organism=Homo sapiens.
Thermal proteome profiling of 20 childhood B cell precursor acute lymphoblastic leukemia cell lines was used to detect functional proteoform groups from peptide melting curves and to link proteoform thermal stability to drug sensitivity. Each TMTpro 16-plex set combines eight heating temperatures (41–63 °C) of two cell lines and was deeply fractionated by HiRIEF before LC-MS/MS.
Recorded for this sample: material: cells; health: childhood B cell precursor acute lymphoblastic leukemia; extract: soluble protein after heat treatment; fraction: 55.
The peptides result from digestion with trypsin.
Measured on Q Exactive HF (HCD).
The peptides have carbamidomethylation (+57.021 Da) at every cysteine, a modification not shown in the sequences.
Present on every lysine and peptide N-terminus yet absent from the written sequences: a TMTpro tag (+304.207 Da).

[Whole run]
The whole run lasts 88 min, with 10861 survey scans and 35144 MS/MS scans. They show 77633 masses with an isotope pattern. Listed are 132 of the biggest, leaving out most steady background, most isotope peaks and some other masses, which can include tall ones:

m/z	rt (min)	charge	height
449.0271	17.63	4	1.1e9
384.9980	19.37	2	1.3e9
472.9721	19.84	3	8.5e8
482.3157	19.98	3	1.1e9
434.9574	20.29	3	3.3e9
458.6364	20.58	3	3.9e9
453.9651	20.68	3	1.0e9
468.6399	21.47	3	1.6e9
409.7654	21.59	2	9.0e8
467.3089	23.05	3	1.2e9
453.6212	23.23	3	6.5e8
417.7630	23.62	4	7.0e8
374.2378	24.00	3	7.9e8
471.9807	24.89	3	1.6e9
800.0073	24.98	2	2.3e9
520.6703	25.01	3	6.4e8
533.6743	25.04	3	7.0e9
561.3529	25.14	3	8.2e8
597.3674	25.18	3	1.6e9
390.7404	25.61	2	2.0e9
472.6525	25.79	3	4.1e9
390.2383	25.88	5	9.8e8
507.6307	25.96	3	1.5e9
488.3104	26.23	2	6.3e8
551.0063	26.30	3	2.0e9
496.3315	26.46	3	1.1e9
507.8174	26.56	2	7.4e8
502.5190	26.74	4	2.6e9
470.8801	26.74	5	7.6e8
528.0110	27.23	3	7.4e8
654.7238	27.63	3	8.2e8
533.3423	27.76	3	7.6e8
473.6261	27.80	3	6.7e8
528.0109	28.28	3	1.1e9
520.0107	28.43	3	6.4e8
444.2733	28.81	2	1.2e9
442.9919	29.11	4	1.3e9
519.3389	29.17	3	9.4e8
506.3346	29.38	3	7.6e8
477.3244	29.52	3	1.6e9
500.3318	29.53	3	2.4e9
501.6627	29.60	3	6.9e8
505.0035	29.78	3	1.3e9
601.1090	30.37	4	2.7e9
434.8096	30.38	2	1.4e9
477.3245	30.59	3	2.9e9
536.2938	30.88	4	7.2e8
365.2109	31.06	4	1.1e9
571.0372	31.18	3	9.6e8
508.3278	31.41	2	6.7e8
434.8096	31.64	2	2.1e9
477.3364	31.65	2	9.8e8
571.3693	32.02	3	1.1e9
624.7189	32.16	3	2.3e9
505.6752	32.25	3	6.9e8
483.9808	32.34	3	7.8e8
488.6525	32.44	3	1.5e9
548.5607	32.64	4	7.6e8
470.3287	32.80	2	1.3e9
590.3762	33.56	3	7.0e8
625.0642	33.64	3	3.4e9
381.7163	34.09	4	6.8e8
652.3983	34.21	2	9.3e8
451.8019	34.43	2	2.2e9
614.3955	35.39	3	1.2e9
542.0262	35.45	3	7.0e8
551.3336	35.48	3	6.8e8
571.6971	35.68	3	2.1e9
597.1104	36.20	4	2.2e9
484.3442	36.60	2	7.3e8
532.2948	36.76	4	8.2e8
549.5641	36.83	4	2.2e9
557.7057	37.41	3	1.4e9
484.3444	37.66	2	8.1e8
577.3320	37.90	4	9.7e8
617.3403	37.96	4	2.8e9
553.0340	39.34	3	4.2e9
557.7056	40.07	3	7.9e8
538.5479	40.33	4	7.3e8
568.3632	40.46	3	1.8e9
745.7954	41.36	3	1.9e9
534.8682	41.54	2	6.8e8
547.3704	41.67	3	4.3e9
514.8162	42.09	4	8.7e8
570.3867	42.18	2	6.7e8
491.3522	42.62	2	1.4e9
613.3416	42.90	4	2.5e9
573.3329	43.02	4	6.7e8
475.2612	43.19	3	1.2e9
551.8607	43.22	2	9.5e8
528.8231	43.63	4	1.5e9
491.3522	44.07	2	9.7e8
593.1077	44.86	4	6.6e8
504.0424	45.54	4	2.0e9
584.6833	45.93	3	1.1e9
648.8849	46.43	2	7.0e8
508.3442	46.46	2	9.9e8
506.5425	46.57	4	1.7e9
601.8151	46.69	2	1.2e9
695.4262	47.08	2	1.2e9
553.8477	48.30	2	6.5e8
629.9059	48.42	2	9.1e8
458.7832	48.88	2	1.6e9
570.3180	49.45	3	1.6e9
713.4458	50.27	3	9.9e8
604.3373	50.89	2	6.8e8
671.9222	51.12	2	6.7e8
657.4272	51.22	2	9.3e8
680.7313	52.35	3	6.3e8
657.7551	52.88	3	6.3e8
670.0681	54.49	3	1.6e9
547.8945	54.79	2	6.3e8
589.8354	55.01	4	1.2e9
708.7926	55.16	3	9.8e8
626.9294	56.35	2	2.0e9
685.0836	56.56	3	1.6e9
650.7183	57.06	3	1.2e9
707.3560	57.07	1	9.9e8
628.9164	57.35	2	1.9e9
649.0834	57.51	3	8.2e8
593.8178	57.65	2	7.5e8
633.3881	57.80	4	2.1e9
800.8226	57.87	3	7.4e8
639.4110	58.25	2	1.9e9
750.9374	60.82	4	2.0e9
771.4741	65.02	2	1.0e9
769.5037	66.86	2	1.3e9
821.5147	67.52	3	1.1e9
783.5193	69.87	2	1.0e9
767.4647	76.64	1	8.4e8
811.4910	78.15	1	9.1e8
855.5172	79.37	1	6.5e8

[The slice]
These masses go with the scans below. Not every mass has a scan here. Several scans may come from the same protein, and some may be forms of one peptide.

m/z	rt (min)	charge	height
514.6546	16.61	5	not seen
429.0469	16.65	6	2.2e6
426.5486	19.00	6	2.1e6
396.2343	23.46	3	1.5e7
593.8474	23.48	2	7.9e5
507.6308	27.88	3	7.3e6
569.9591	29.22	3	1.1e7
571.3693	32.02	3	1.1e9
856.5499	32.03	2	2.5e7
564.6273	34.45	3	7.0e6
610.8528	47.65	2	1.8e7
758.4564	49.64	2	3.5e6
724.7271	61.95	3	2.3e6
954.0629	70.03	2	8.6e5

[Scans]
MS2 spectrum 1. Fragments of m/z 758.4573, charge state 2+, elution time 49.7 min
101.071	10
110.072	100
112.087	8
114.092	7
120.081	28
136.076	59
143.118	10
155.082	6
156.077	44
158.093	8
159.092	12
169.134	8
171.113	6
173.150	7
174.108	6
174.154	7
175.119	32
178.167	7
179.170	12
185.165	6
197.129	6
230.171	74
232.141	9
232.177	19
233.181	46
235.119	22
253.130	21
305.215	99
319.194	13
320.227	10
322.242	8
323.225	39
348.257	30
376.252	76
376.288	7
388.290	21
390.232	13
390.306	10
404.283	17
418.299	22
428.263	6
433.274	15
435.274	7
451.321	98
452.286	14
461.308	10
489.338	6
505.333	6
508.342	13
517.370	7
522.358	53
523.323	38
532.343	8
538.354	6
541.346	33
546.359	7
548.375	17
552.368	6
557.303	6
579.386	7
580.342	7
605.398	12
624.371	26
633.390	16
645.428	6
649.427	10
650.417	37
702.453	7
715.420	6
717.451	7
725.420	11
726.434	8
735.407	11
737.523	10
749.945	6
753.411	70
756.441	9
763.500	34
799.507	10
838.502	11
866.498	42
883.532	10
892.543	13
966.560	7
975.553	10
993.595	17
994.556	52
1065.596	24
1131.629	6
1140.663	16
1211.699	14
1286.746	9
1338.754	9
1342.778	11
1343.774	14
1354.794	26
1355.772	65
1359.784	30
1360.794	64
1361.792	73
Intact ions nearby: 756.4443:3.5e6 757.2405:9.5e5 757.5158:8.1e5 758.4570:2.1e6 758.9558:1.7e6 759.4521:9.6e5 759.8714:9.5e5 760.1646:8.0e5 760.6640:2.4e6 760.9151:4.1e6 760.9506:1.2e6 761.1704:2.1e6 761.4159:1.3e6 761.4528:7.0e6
Peak identities: 101.071: immonium Q; 120.081: immonium F; 305.215: intact tag; 348.257: a1; 376.252: b1; 451.321: y1; 505.333: y2-NH3; 522.358: y2; 523.323: b2; 624.371: b3; 633.390: y3-NH3; 650.417: y3; 725.420: a4; 735.407: b4-H2O; 749.945: precursor-NH3^2; 753.411: b4; 763.500: y4; 838.502: a5; 866.498: b5; 892.543: y5; 966.560: a6; 993.595: y6; 994.556: b6; 1065.596: b7; 1140.663: y7
Ranking:
1) AFTELQAK: 99%
From: Prefoldin subunit 1 (PFDN1, O60925)

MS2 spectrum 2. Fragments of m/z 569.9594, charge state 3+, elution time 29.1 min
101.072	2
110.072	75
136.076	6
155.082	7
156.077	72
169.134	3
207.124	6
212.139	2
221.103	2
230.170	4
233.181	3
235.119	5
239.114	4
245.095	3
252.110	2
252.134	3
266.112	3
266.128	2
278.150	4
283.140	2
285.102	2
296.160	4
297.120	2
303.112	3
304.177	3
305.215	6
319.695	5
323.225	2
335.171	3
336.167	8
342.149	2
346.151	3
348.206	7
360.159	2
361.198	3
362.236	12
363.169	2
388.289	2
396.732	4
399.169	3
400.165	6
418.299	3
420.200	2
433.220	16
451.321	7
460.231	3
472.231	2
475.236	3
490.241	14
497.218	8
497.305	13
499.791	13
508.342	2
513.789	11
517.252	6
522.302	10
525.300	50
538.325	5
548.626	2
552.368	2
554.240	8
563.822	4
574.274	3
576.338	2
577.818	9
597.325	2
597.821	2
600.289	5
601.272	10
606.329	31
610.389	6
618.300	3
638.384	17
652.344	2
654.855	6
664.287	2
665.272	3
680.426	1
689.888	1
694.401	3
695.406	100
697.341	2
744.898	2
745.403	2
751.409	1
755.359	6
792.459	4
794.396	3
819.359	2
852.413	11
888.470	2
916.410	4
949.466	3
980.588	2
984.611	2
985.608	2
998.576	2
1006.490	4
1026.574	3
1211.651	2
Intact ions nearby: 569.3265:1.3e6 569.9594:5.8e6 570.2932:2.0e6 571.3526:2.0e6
Peak identities: 101.072: immonium Q; 110.072: immonium H; 136.076: immonium Y; 155.082: internal GP; 156.077: y1; 207.124: internal PH-CO; 235.119: internal PH; 239.114: y2-CH4SO; 245.095: internal PM[Oxidation]; 252.134: internal GPP; 283.140: internal QGP; 285.102: y2-H2O; 303.112: y2; 305.215: intact tag; 336.167: y3-CH4SO; 342.149: internal PPM[Oxidation]; 362.236: b1; 399.169: internal GPPM[Oxidation]; 400.165: y3; 420.200: internal PHQG; 433.220: y4-CH4SO; 460.231: internal PPHQ; 490.241: y5-CH4SO; 497.218: y4; 497.305: a2; 513.789: b7^2; 517.252: internal PPHQG; 525.300: b2; 548.626: precursor-CH4SO^3; 554.240: y5; 577.818: b8^2; 597.325: b9-H2O^2; 597.821: b9-NH3^2; 606.329: b9^2; 610.389: a3; 618.300: y6-CH4SO; 638.384: b3; 654.855: b10^2; 665.272: y6-NH3; 695.406: b4; 755.359: y7-CH4SO; 792.459: b5; 819.359: y7; 852.413: y8-CH4SO; 916.410: y8; 949.466: y9-CH4SO; 998.576: a7; 1006.490: y10-CH4SO; 1026.574: b7; 1211.651: b9
Ranking:
1) GYLGPPHQGPPM[Oxidation]H: 99%
From: Cleavage stimulation factor subunit 2 tau variant (CSTF2T, Q9H0L4) (or a close relative)

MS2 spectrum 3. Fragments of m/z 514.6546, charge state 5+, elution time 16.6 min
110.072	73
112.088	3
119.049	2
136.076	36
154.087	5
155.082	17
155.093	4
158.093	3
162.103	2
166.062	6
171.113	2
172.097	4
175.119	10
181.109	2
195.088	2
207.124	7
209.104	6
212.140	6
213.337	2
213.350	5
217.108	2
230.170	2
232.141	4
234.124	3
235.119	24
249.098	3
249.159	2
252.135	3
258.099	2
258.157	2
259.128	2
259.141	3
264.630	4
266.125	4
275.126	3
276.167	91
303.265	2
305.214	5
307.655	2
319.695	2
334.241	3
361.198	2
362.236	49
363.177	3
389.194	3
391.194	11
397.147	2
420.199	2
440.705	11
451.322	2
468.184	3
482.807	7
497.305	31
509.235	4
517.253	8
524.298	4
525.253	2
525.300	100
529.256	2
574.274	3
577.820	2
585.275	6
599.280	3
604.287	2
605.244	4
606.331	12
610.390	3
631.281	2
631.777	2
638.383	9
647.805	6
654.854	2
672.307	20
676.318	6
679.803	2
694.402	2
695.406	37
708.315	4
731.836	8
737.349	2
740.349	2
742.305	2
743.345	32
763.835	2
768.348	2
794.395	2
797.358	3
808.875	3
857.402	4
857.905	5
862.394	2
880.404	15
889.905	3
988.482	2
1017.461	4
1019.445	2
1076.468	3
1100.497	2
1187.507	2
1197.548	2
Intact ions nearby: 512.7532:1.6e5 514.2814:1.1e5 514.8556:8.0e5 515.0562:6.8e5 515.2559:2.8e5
Compared with scan 2, the neutral mass is about 861.38 Da heavier. The peaks in common include that scan's b1, b2, b3, b4, b8^2, b9^2 and b10^2. Shifted by that mass: scan 2's y1 to 1017.461 (y9 here).
Peak identities: 110.072: immonium H; 112.088: immonium R-NH3; 136.076: immonium Y; 155.082: internal GP; 158.093: y1-NH3; 171.113: internal LG; 175.119: y1; 181.109: internal HA-CO; 195.088: internal GH; 207.124: internal PH-CO; 209.104: internal HA; 235.119: internal PH; 252.135: internal GPP; 258.157: y2-H2O; 259.141: y2-NH3; 264.630: y4^2; 266.125: internal HQ; 275.126: internal HH; 276.167: y2; 305.214: intact tag; 334.241: a1; 362.236: b1; 363.177: internal PHQ; 389.194: internal GPPH; 391.194: y3; 397.147: internal SGHD; 420.199: internal PHQG; 440.705: y8^2; 497.305: a2; 509.235: y9^2; 517.253: internal PPHQG; 525.300: b2; 577.820: b8^2; 585.275: y5; 599.280: y11-CH4SO^2; 606.331: b9^2; 610.390: a3; 631.281: y11^2; 631.777: y11^2 isotope; 638.383: b3; 647.805: y12-CH4SO^2; 654.854: b10^2; 672.307: y6; 676.318: y13-CH4SO^2; 679.803: y12^2; 695.406: b4; 708.315: y13^2; 743.345: y7; 763.835: y14-NH3^2; 862.394: y8-H2O; 880.404: y8; 1017.461: y9; 1100.497: y10-CH4SO; 1197.548: y11-CH4SO
Ranking:
1) GYLGPPHQGPPM[Oxidation]HHASGHDTR: 99%
From: Cleavage stimulation factor subunit 2 tau variant (CSTF2T, Q9H0L4)

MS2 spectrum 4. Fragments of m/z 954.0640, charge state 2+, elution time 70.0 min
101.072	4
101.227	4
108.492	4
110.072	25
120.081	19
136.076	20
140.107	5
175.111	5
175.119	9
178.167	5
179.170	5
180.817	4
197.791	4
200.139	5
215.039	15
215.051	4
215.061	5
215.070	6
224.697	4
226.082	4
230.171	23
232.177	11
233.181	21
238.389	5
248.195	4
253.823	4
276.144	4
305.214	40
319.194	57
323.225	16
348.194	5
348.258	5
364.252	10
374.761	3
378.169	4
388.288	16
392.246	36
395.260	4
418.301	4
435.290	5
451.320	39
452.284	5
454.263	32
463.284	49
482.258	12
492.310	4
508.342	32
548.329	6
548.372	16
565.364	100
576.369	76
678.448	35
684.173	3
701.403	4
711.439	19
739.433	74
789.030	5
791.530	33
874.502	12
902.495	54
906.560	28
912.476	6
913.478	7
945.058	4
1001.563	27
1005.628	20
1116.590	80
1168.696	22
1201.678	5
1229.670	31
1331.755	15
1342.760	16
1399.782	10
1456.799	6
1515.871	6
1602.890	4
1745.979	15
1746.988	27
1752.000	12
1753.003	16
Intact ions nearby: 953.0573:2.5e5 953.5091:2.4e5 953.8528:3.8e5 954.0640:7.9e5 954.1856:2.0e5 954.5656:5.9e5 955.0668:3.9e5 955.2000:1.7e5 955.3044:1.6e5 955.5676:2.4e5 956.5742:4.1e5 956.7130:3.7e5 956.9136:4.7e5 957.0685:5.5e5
Peak identities: 136.076: immonium Y; 305.214: intact tag; 348.194: internal ALY; 364.252: a1; 378.169: internal YVD; 392.246: b1; 435.290: a2; 451.320: y1; 463.284: b2; 508.342: y2; 548.372: a3; 565.364: y3; 576.369: b3; 678.448: y4; 711.439: a4; 739.433: b4; 791.530: y5; 874.502: a5; 902.495: b5; 906.560: y6; 945.058: precursor-H2O^2; 1001.563: b6; 1005.628: y7; 1116.590: b7; 1168.696: y8; 1201.678: a8; 1229.670: b8; 1331.755: y9; 1342.760: b9; 1399.782: b10; 1456.799: b11; 1515.871: y11
Ranking:
1) SALYYVDLIGGK: 99%
From: Acylamino-acid-releasing enzyme (APEH, P13798)

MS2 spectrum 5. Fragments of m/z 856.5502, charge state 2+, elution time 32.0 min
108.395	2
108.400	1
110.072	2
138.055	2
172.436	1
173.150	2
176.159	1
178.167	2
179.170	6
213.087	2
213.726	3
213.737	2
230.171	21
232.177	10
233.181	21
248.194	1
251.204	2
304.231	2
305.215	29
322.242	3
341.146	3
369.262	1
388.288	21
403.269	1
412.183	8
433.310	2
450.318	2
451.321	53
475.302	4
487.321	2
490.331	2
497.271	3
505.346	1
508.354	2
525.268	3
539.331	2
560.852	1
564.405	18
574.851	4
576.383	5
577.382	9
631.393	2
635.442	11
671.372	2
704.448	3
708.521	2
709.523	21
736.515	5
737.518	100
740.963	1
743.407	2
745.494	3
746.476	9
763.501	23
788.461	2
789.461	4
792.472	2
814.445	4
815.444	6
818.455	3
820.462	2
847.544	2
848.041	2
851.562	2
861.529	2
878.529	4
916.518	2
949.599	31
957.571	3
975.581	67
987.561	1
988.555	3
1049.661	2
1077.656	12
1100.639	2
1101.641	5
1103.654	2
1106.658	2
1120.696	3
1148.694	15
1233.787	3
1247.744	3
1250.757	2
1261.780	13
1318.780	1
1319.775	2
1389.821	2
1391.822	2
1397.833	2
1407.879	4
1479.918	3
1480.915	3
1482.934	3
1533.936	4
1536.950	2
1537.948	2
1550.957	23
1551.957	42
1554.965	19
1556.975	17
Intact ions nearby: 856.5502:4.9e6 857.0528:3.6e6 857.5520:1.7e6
Peak identities: 213.087: internal PD; 305.215: intact tag; 341.146: internal PDQ; 412.183: internal PDQA; 433.310: y1-H2O; 451.321: y1; 525.268: internal PDQAI; 539.331: b4^2; 564.405: y2; 574.851: b5^2; 631.393: b6^2; 635.442: y3; 709.523: a1; 737.518: b1; 745.494: y4-H2O; 746.476: y4-NH3; 763.501: y4; 847.544: precursor-H2O^2; 848.041: precursor-NH3^2; 878.529: y5; 949.599: b3; 957.571: y6-H2O; 975.581: y6; 1049.661: a4; 1077.656: b4; 1120.696: a5; 1148.694: b5; 1233.787: a6; 1261.780: b6
Ranking:
1) KPDQAIK: 99%
From: Acylamino-acid-releasing enzyme (APEH, P13798)

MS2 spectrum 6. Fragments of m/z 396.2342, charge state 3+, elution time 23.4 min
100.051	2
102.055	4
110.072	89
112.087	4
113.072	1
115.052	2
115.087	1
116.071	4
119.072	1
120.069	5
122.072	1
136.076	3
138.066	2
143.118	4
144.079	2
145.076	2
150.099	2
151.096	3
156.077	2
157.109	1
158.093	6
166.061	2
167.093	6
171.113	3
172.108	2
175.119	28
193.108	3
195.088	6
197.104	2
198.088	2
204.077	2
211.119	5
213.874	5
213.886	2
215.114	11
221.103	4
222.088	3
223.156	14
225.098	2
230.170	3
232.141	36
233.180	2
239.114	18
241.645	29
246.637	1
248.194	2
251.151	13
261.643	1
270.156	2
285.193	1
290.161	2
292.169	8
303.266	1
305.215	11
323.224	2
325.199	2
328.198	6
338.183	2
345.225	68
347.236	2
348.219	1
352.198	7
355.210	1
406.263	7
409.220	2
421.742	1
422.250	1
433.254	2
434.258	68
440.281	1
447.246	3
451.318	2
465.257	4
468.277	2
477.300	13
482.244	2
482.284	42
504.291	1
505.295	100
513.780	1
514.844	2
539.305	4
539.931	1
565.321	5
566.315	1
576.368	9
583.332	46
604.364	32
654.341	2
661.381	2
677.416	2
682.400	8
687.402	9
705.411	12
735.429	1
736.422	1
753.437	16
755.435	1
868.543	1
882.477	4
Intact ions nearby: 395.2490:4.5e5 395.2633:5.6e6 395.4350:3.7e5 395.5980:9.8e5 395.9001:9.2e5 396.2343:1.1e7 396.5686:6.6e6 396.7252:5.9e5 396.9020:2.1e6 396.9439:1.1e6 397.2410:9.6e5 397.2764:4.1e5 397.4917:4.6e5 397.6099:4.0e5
Peak identities: 102.055: immonium E; 110.072: immonium H; 112.087: immonium R-NH3; 143.118: internal AV-CO; 157.109: y1-H2O; 158.093: y1-NH3; 171.113: internal AV; 175.119: y1; 211.119: internal TH-CO; 215.114: y2-NH3; 221.103: internal TH-H2O; 223.156: internal HI-CO; 232.141: y2; 239.114: internal TH; 241.645: y4^2; 251.151: internal HI; 292.169: y5^2; 305.215: intact tag; 328.198: y3-NH3; 338.183: internal VTH; 345.225: y3; 352.198: internal THI; 406.263: a1; 409.220: internal AVTH; 421.742: b5^2; 434.258: b1; 465.257: y4-NH3; 477.300: a2; 482.284: y4; 505.295: b2; 565.321: y5-H2O; 576.368: a3; 583.332: y5; 604.364: b3; 677.416: a4; 682.400: y6; 687.402: b4-H2O; 705.411: b4; 735.429: y7-H2O; 753.437: y7
Ranking:
1) EAVTHIGR: 99%
From: Eukaryotic translation initiation factor 4E (EIF4E, P06730)

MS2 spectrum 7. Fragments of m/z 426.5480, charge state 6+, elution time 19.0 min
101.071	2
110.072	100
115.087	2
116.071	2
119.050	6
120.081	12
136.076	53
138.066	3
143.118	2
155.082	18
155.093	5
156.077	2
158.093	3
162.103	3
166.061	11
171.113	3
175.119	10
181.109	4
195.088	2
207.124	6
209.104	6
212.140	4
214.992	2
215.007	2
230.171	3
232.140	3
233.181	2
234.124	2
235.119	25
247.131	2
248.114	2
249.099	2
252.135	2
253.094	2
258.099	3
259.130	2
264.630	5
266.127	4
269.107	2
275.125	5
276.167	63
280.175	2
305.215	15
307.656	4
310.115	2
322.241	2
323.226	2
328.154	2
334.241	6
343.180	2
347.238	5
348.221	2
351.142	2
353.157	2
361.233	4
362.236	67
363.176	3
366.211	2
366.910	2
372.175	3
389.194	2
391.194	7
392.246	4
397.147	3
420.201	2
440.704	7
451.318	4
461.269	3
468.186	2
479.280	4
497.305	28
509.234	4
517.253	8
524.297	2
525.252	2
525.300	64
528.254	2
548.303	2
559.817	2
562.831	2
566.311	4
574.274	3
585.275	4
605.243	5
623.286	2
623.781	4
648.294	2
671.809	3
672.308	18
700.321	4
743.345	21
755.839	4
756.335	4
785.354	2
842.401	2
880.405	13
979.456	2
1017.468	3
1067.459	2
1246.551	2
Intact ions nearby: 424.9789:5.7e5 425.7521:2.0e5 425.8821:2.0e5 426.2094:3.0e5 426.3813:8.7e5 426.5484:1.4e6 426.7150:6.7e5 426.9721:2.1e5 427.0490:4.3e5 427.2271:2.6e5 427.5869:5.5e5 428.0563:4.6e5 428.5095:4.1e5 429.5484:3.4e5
Peak identities: 101.071: immonium Q; 110.072: immonium H; 136.076: immonium Y; 143.118: internal LG-CO; 155.082: internal GP; 158.093: y1-NH3; 171.113: internal LG; 175.119: y1; 181.109: internal HA-CO; 195.088: internal GH; 207.124: internal PH-CO; 209.104: internal HA; 235.119: internal PH; 247.131: internal HH-CO; 252.135: internal GPP; 253.094: internal HD; 264.630: y4^2; 266.127: internal HQ; 269.107: internal MH; 275.125: internal HH; 276.167: y2; 305.215: intact tag; 310.115: internal GHD; 334.241: a1; 353.157: internal HASG; 362.236: b1; 363.176: internal PHQ; 372.175: y7^2; 389.194: internal GPPH; 391.194: y3; 397.147: internal SGHD; 420.201: internal PHQG; 440.704: y8^2; 497.305: a2; 509.234: y9^2; 517.253: internal PPHQG; 525.300: b2; 528.254: y4; 585.275: y5; 623.286: y11^2; 671.809: y12^2; 672.308: y6; 700.321: y13^2; 743.345: y7; 755.839: y14-NH3^2; 756.335: y14-NH3^2 isotope; 880.405: y8; 1017.468: y9
Ranking:
1) GYLGPPHQGPPMHHASGHDTR picked at isotope +1: 95%
From: Cleavage stimulation factor subunit 2 tau variant (CSTF2T, Q9H0L4)

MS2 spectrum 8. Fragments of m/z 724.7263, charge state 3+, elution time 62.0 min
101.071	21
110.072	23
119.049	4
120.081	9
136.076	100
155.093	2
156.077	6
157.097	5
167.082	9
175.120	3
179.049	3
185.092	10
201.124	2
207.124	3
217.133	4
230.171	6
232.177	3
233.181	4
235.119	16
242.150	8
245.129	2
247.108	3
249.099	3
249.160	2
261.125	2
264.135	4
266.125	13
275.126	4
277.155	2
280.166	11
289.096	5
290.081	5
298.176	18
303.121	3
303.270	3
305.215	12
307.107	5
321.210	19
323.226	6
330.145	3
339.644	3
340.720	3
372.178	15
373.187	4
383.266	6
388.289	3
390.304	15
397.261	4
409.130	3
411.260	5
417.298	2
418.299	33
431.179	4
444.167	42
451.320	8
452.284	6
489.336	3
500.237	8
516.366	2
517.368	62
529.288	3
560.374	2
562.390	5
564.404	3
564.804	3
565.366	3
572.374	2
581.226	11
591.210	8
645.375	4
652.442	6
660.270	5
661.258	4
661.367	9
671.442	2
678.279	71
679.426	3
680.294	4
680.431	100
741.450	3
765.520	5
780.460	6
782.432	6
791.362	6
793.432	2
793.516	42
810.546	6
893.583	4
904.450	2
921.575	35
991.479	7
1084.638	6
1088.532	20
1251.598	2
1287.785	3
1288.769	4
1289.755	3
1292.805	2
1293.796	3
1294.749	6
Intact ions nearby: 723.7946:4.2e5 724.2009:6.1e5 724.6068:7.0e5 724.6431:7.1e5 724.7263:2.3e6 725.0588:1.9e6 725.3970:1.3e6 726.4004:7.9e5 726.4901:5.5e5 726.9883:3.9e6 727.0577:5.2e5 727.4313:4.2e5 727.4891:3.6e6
Peak identities: 101.071: immonium Q; 110.072: immonium H; 136.076: immonium Y; 157.097: internal PS-CO; 167.082: internal PS-H2O; 179.049: y1; 185.092: internal PS; 201.124: internal SL; 207.124: internal PH-CO; 235.119: internal PH; 242.150: internal LQ; 249.160: internal YL-CO; 261.125: internal YP; 266.125: internal HQ; 275.126: internal HH; 277.155: internal YL; 280.166: internal PSL-H2O; 289.096: y2-H2O; 290.081: y2-NH3; 298.176: internal PSL; 305.215: intact tag; 307.107: y2; 339.644: y5^2; 372.178: internal PHH; 390.304: a1; 411.260: internal PSLI; 418.299: b1; 444.167: y3; 500.237: internal PHHQ; 517.368: b2; 581.226: y4; 645.375: internal PSLIPH; 652.442: a3; 661.258: y5-NH3; 678.279: y5; 680.431: b3; 765.520: a4; 791.362: y6; 793.516: b4; 893.583: a5; 904.450: y7; 921.575: b5; 991.479: y8; 1084.638: b6; 1088.532: y9; 1251.598: y10
Ranking:
1) IVYLQYPSLIPHHQC: 99%
From: Acylamino-acid-releasing enzyme (APEH, P13798)

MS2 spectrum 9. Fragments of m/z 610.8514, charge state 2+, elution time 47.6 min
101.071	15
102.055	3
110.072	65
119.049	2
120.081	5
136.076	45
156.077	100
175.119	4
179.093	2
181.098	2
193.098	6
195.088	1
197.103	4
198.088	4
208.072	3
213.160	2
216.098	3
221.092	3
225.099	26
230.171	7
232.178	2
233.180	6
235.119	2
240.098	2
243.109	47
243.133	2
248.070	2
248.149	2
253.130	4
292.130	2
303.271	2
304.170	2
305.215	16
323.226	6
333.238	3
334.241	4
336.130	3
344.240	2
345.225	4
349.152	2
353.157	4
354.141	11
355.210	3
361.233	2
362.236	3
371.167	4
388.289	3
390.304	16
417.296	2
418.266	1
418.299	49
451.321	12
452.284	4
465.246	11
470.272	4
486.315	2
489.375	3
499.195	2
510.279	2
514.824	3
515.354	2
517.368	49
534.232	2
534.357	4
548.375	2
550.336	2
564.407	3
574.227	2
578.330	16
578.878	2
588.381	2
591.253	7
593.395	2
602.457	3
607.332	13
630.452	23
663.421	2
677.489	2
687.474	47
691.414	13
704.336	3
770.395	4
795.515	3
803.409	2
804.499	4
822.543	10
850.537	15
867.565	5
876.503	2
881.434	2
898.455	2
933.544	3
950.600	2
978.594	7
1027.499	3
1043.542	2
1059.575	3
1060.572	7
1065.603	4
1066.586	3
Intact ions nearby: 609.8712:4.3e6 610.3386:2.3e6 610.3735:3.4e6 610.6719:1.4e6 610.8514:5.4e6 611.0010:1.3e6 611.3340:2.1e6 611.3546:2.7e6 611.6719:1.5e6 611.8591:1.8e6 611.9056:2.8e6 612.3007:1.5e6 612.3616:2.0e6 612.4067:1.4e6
Peak identities: 101.071: immonium Q; 110.072: immonium H; 136.076: immonium Y; 156.077: y1; 193.098: internal GY-CO; 198.088: internal QS-H2O; 213.160: internal VI; 216.098: internal QS; 221.092: internal GY; 225.099: y2-H2O; 243.109: y2; 292.130: internal YQ; 305.215: intact tag; 349.152: internal GYQ; 353.157: y3-H2O; 354.141: y3-NH3; 371.167: y3; 390.304: a1; 418.299: b1; 489.375: a2; 517.368: b2; 534.232: y4; 574.227: y5-NH3; 591.253: y5; 602.457: a3; 630.452: b3; 687.474: b4; 704.336: y6; 803.409: y7; 822.543: a5; 850.537: b5; 950.600: a6; 978.594: b6
Ranking:
1) IVIGYQSH: 99%
From: Eukaryotic translation initiation factor 4E (EIF4E, P06730)

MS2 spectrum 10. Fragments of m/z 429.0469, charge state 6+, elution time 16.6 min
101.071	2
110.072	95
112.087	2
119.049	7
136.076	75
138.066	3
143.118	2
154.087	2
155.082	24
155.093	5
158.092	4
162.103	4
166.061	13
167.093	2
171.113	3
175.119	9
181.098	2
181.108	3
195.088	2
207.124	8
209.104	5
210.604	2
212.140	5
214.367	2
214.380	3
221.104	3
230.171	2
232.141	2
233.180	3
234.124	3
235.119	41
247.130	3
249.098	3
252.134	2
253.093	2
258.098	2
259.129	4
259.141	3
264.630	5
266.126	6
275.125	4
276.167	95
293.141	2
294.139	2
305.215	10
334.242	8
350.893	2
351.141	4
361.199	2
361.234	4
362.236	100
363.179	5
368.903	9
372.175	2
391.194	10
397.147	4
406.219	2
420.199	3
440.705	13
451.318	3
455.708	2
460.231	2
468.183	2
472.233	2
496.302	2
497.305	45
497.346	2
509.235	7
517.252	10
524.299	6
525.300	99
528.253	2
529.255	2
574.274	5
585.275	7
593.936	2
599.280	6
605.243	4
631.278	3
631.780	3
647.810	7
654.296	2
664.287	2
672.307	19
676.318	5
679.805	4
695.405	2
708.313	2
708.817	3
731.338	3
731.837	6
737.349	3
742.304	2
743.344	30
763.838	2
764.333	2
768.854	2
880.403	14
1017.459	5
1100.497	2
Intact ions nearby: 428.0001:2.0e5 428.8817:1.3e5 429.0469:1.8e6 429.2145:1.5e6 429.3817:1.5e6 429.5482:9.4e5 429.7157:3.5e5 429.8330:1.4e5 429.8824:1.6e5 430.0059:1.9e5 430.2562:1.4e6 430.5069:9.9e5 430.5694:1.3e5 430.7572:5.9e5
Same neutral mass as scan 3, in a different charge state and at about the same time. The peaks in common include scan 3's y7, y8, y8^2, y9, y9^2, y11^2, y12^2 and y13^2.
Peak identities: 101.071: immonium Q; 110.072: immonium H; 112.087: immonium R-NH3; 136.076: immonium Y; 143.118: internal LG-CO; 155.082: internal GP; 158.092: y1-NH3; 167.093: internal GH-CO; 171.113: internal LG; 175.119: y1; 181.108: internal HA-CO; 195.088: internal GH; 207.124: internal PH-CO; 209.104: internal HA; 235.119: internal PH; 247.130: internal HH-CO; 252.134: internal GPP; 253.093: internal HD; 259.141: y2-NH3; 264.630: y4^2; 266.126: internal HQ; 275.125: internal HH; 276.167: y2; 293.141: y5^2; 294.139: y8^3; 305.215: intact tag; 334.242: a1; 362.236: b1; 363.179: internal PHQ; 372.175: y7^2; 391.194: y3; 397.147: internal SGHD; 420.199: internal PHQG; 440.705: y8^2; 460.231: internal PPHQ; 497.305: a2; 509.235: y9^2; 517.252: internal PPHQG; 525.300: b2; 528.253: y4; 585.275: y5; 599.280: y11-CH4SO^2; 631.278: y11^2; 631.780: y11^2 isotope; 647.810: y12-CH4SO^2; 654.296: y6-H2O; 672.307: y6; 676.318: y13-CH4SO^2; 679.805: y12^2; 695.405: b4; 708.313: y13^2; 708.817: y13^2 isotope; 743.344: y7; 763.838: y14-NH3^2; 764.333: y14-NH3^2 isotope; 880.403: y8; 1017.459: y9; 1100.497: y10-CH4SO
Ranking:
1) GYLGPPHQGPPM[Oxidation]HHASGHDTR: 99%
From: Cleavage stimulation factor subunit 2 tau variant (CSTF2T, Q9H0L4)

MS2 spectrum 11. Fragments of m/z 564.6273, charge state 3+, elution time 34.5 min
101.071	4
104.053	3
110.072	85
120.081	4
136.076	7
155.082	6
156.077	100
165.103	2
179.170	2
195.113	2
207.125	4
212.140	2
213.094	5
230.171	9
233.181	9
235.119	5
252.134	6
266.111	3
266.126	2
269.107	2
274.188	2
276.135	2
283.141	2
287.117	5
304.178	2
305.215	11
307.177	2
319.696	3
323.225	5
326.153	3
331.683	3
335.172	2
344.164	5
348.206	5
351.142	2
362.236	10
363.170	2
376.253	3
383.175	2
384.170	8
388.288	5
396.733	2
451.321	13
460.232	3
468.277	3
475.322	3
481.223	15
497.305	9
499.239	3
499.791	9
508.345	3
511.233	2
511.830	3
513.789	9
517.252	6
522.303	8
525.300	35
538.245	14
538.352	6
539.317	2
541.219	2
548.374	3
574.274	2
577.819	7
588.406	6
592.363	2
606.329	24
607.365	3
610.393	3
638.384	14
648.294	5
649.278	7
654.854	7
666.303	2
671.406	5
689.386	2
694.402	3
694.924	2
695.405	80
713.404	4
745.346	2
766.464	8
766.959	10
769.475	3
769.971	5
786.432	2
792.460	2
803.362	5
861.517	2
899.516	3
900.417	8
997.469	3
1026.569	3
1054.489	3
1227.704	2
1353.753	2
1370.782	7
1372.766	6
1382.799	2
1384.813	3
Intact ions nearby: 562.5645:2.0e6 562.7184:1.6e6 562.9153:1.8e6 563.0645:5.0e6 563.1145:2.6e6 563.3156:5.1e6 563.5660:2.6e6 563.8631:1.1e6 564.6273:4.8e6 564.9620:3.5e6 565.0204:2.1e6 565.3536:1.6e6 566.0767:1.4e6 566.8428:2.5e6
Against scan 2, the neutral mass is about 16.00 Da lighter. The peaks in common include scan 2's b4, b5, b7, b7^2, b8^2, b9^2, b10^2 and y1. Shifted by that mass: scan 2's y2 to 287.117, y3 to 384.170, y4 to 481.223, y5 to 538.245, y7 to 803.362.
Peak identities: 101.071: immonium Q; 104.053: immonium M; 110.072: immonium H; 136.076: immonium Y; 155.082: internal GP; 156.077: y1; 195.113: internal PP; 207.125: internal PH-CO; 235.119: internal PH; 252.134: internal GPP; 266.126: internal HQ; 269.107: y2-H2O; 283.141: internal QGP; 287.117: y2; 305.215: intact tag; 326.153: internal PPM; 362.236: b1; 383.175: internal GPPM; 384.170: y3; 460.232: internal PPHQ; 481.223: y4; 497.305: a2; 499.239: y9^2; 513.789: b7^2; 517.252: internal PPHQG; 525.300: b2; 538.245: y5; 577.819: b8^2; 606.329: b9^2; 610.393: a3; 638.384: b3; 649.278: y6-NH3; 654.854: b10^2; 666.303: y6; 695.405: b4; 792.460: b5; 803.362: y7; 900.417: y8; 997.469: y9; 1026.569: b7; 1054.489: y10
Ranking:
1) GYLGPPHQGPPMH: 99%
From: Cleavage stimulation factor subunit 2 tau variant (CSTF2T, Q9H0L4) (or a close relative)

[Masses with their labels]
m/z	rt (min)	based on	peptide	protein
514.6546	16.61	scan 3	GYLGPPHQGPPM[Oxidation]HHASGHDTR	CSTF2T
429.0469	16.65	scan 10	GYLGPPHQGPPM[Oxidation]HHASGHDTR	CSTF2T
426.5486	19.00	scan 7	GYLGPPHQGPPMHHASGHDTR picked at isotope +1	CSTF2T
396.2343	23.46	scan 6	EAVTHIGR	EIF4E
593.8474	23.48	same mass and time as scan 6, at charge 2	EAVTHIGR	EIF4E
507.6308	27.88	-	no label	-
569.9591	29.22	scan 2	GYLGPPHQGPPM[Oxidation]H	CSTF2T (or a close relative)
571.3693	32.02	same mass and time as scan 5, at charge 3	KPDQAIK	APEH
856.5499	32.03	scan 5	KPDQAIK	APEH
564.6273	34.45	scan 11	GYLGPPHQGPPMH	CSTF2T (or a close relative)
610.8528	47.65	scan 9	IVIGYQSH	EIF4E
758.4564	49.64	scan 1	AFTELQAK	PFDN1
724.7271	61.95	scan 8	IVYLQYPSLIPHHQC	APEH
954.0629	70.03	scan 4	SALYYVDLIGGK	APEH

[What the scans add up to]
- Scans 2, 3, 7, 10 and 11: 2 peptides of Cleavage stimulation factor subunit 2 tau variant (CSTF2T, Q9H0L4). These scans cover residues 353-373 of its 616 residues. 1 of the peptides could also come from a close relative.
- Scans 4, 5 and 8: 3 peptides of Acylamino-acid-releasing enzyme (APEH, P13798). These scans cover residues 196-202, 280-291 and 314-328 of its 732 residues.
- Scans 6 and 9: 2 peptides of Eukaryotic translation initiation factor 4E (EIF4E, P06730). These scans cover residues 174-181 and 193-200 of its 217 residues.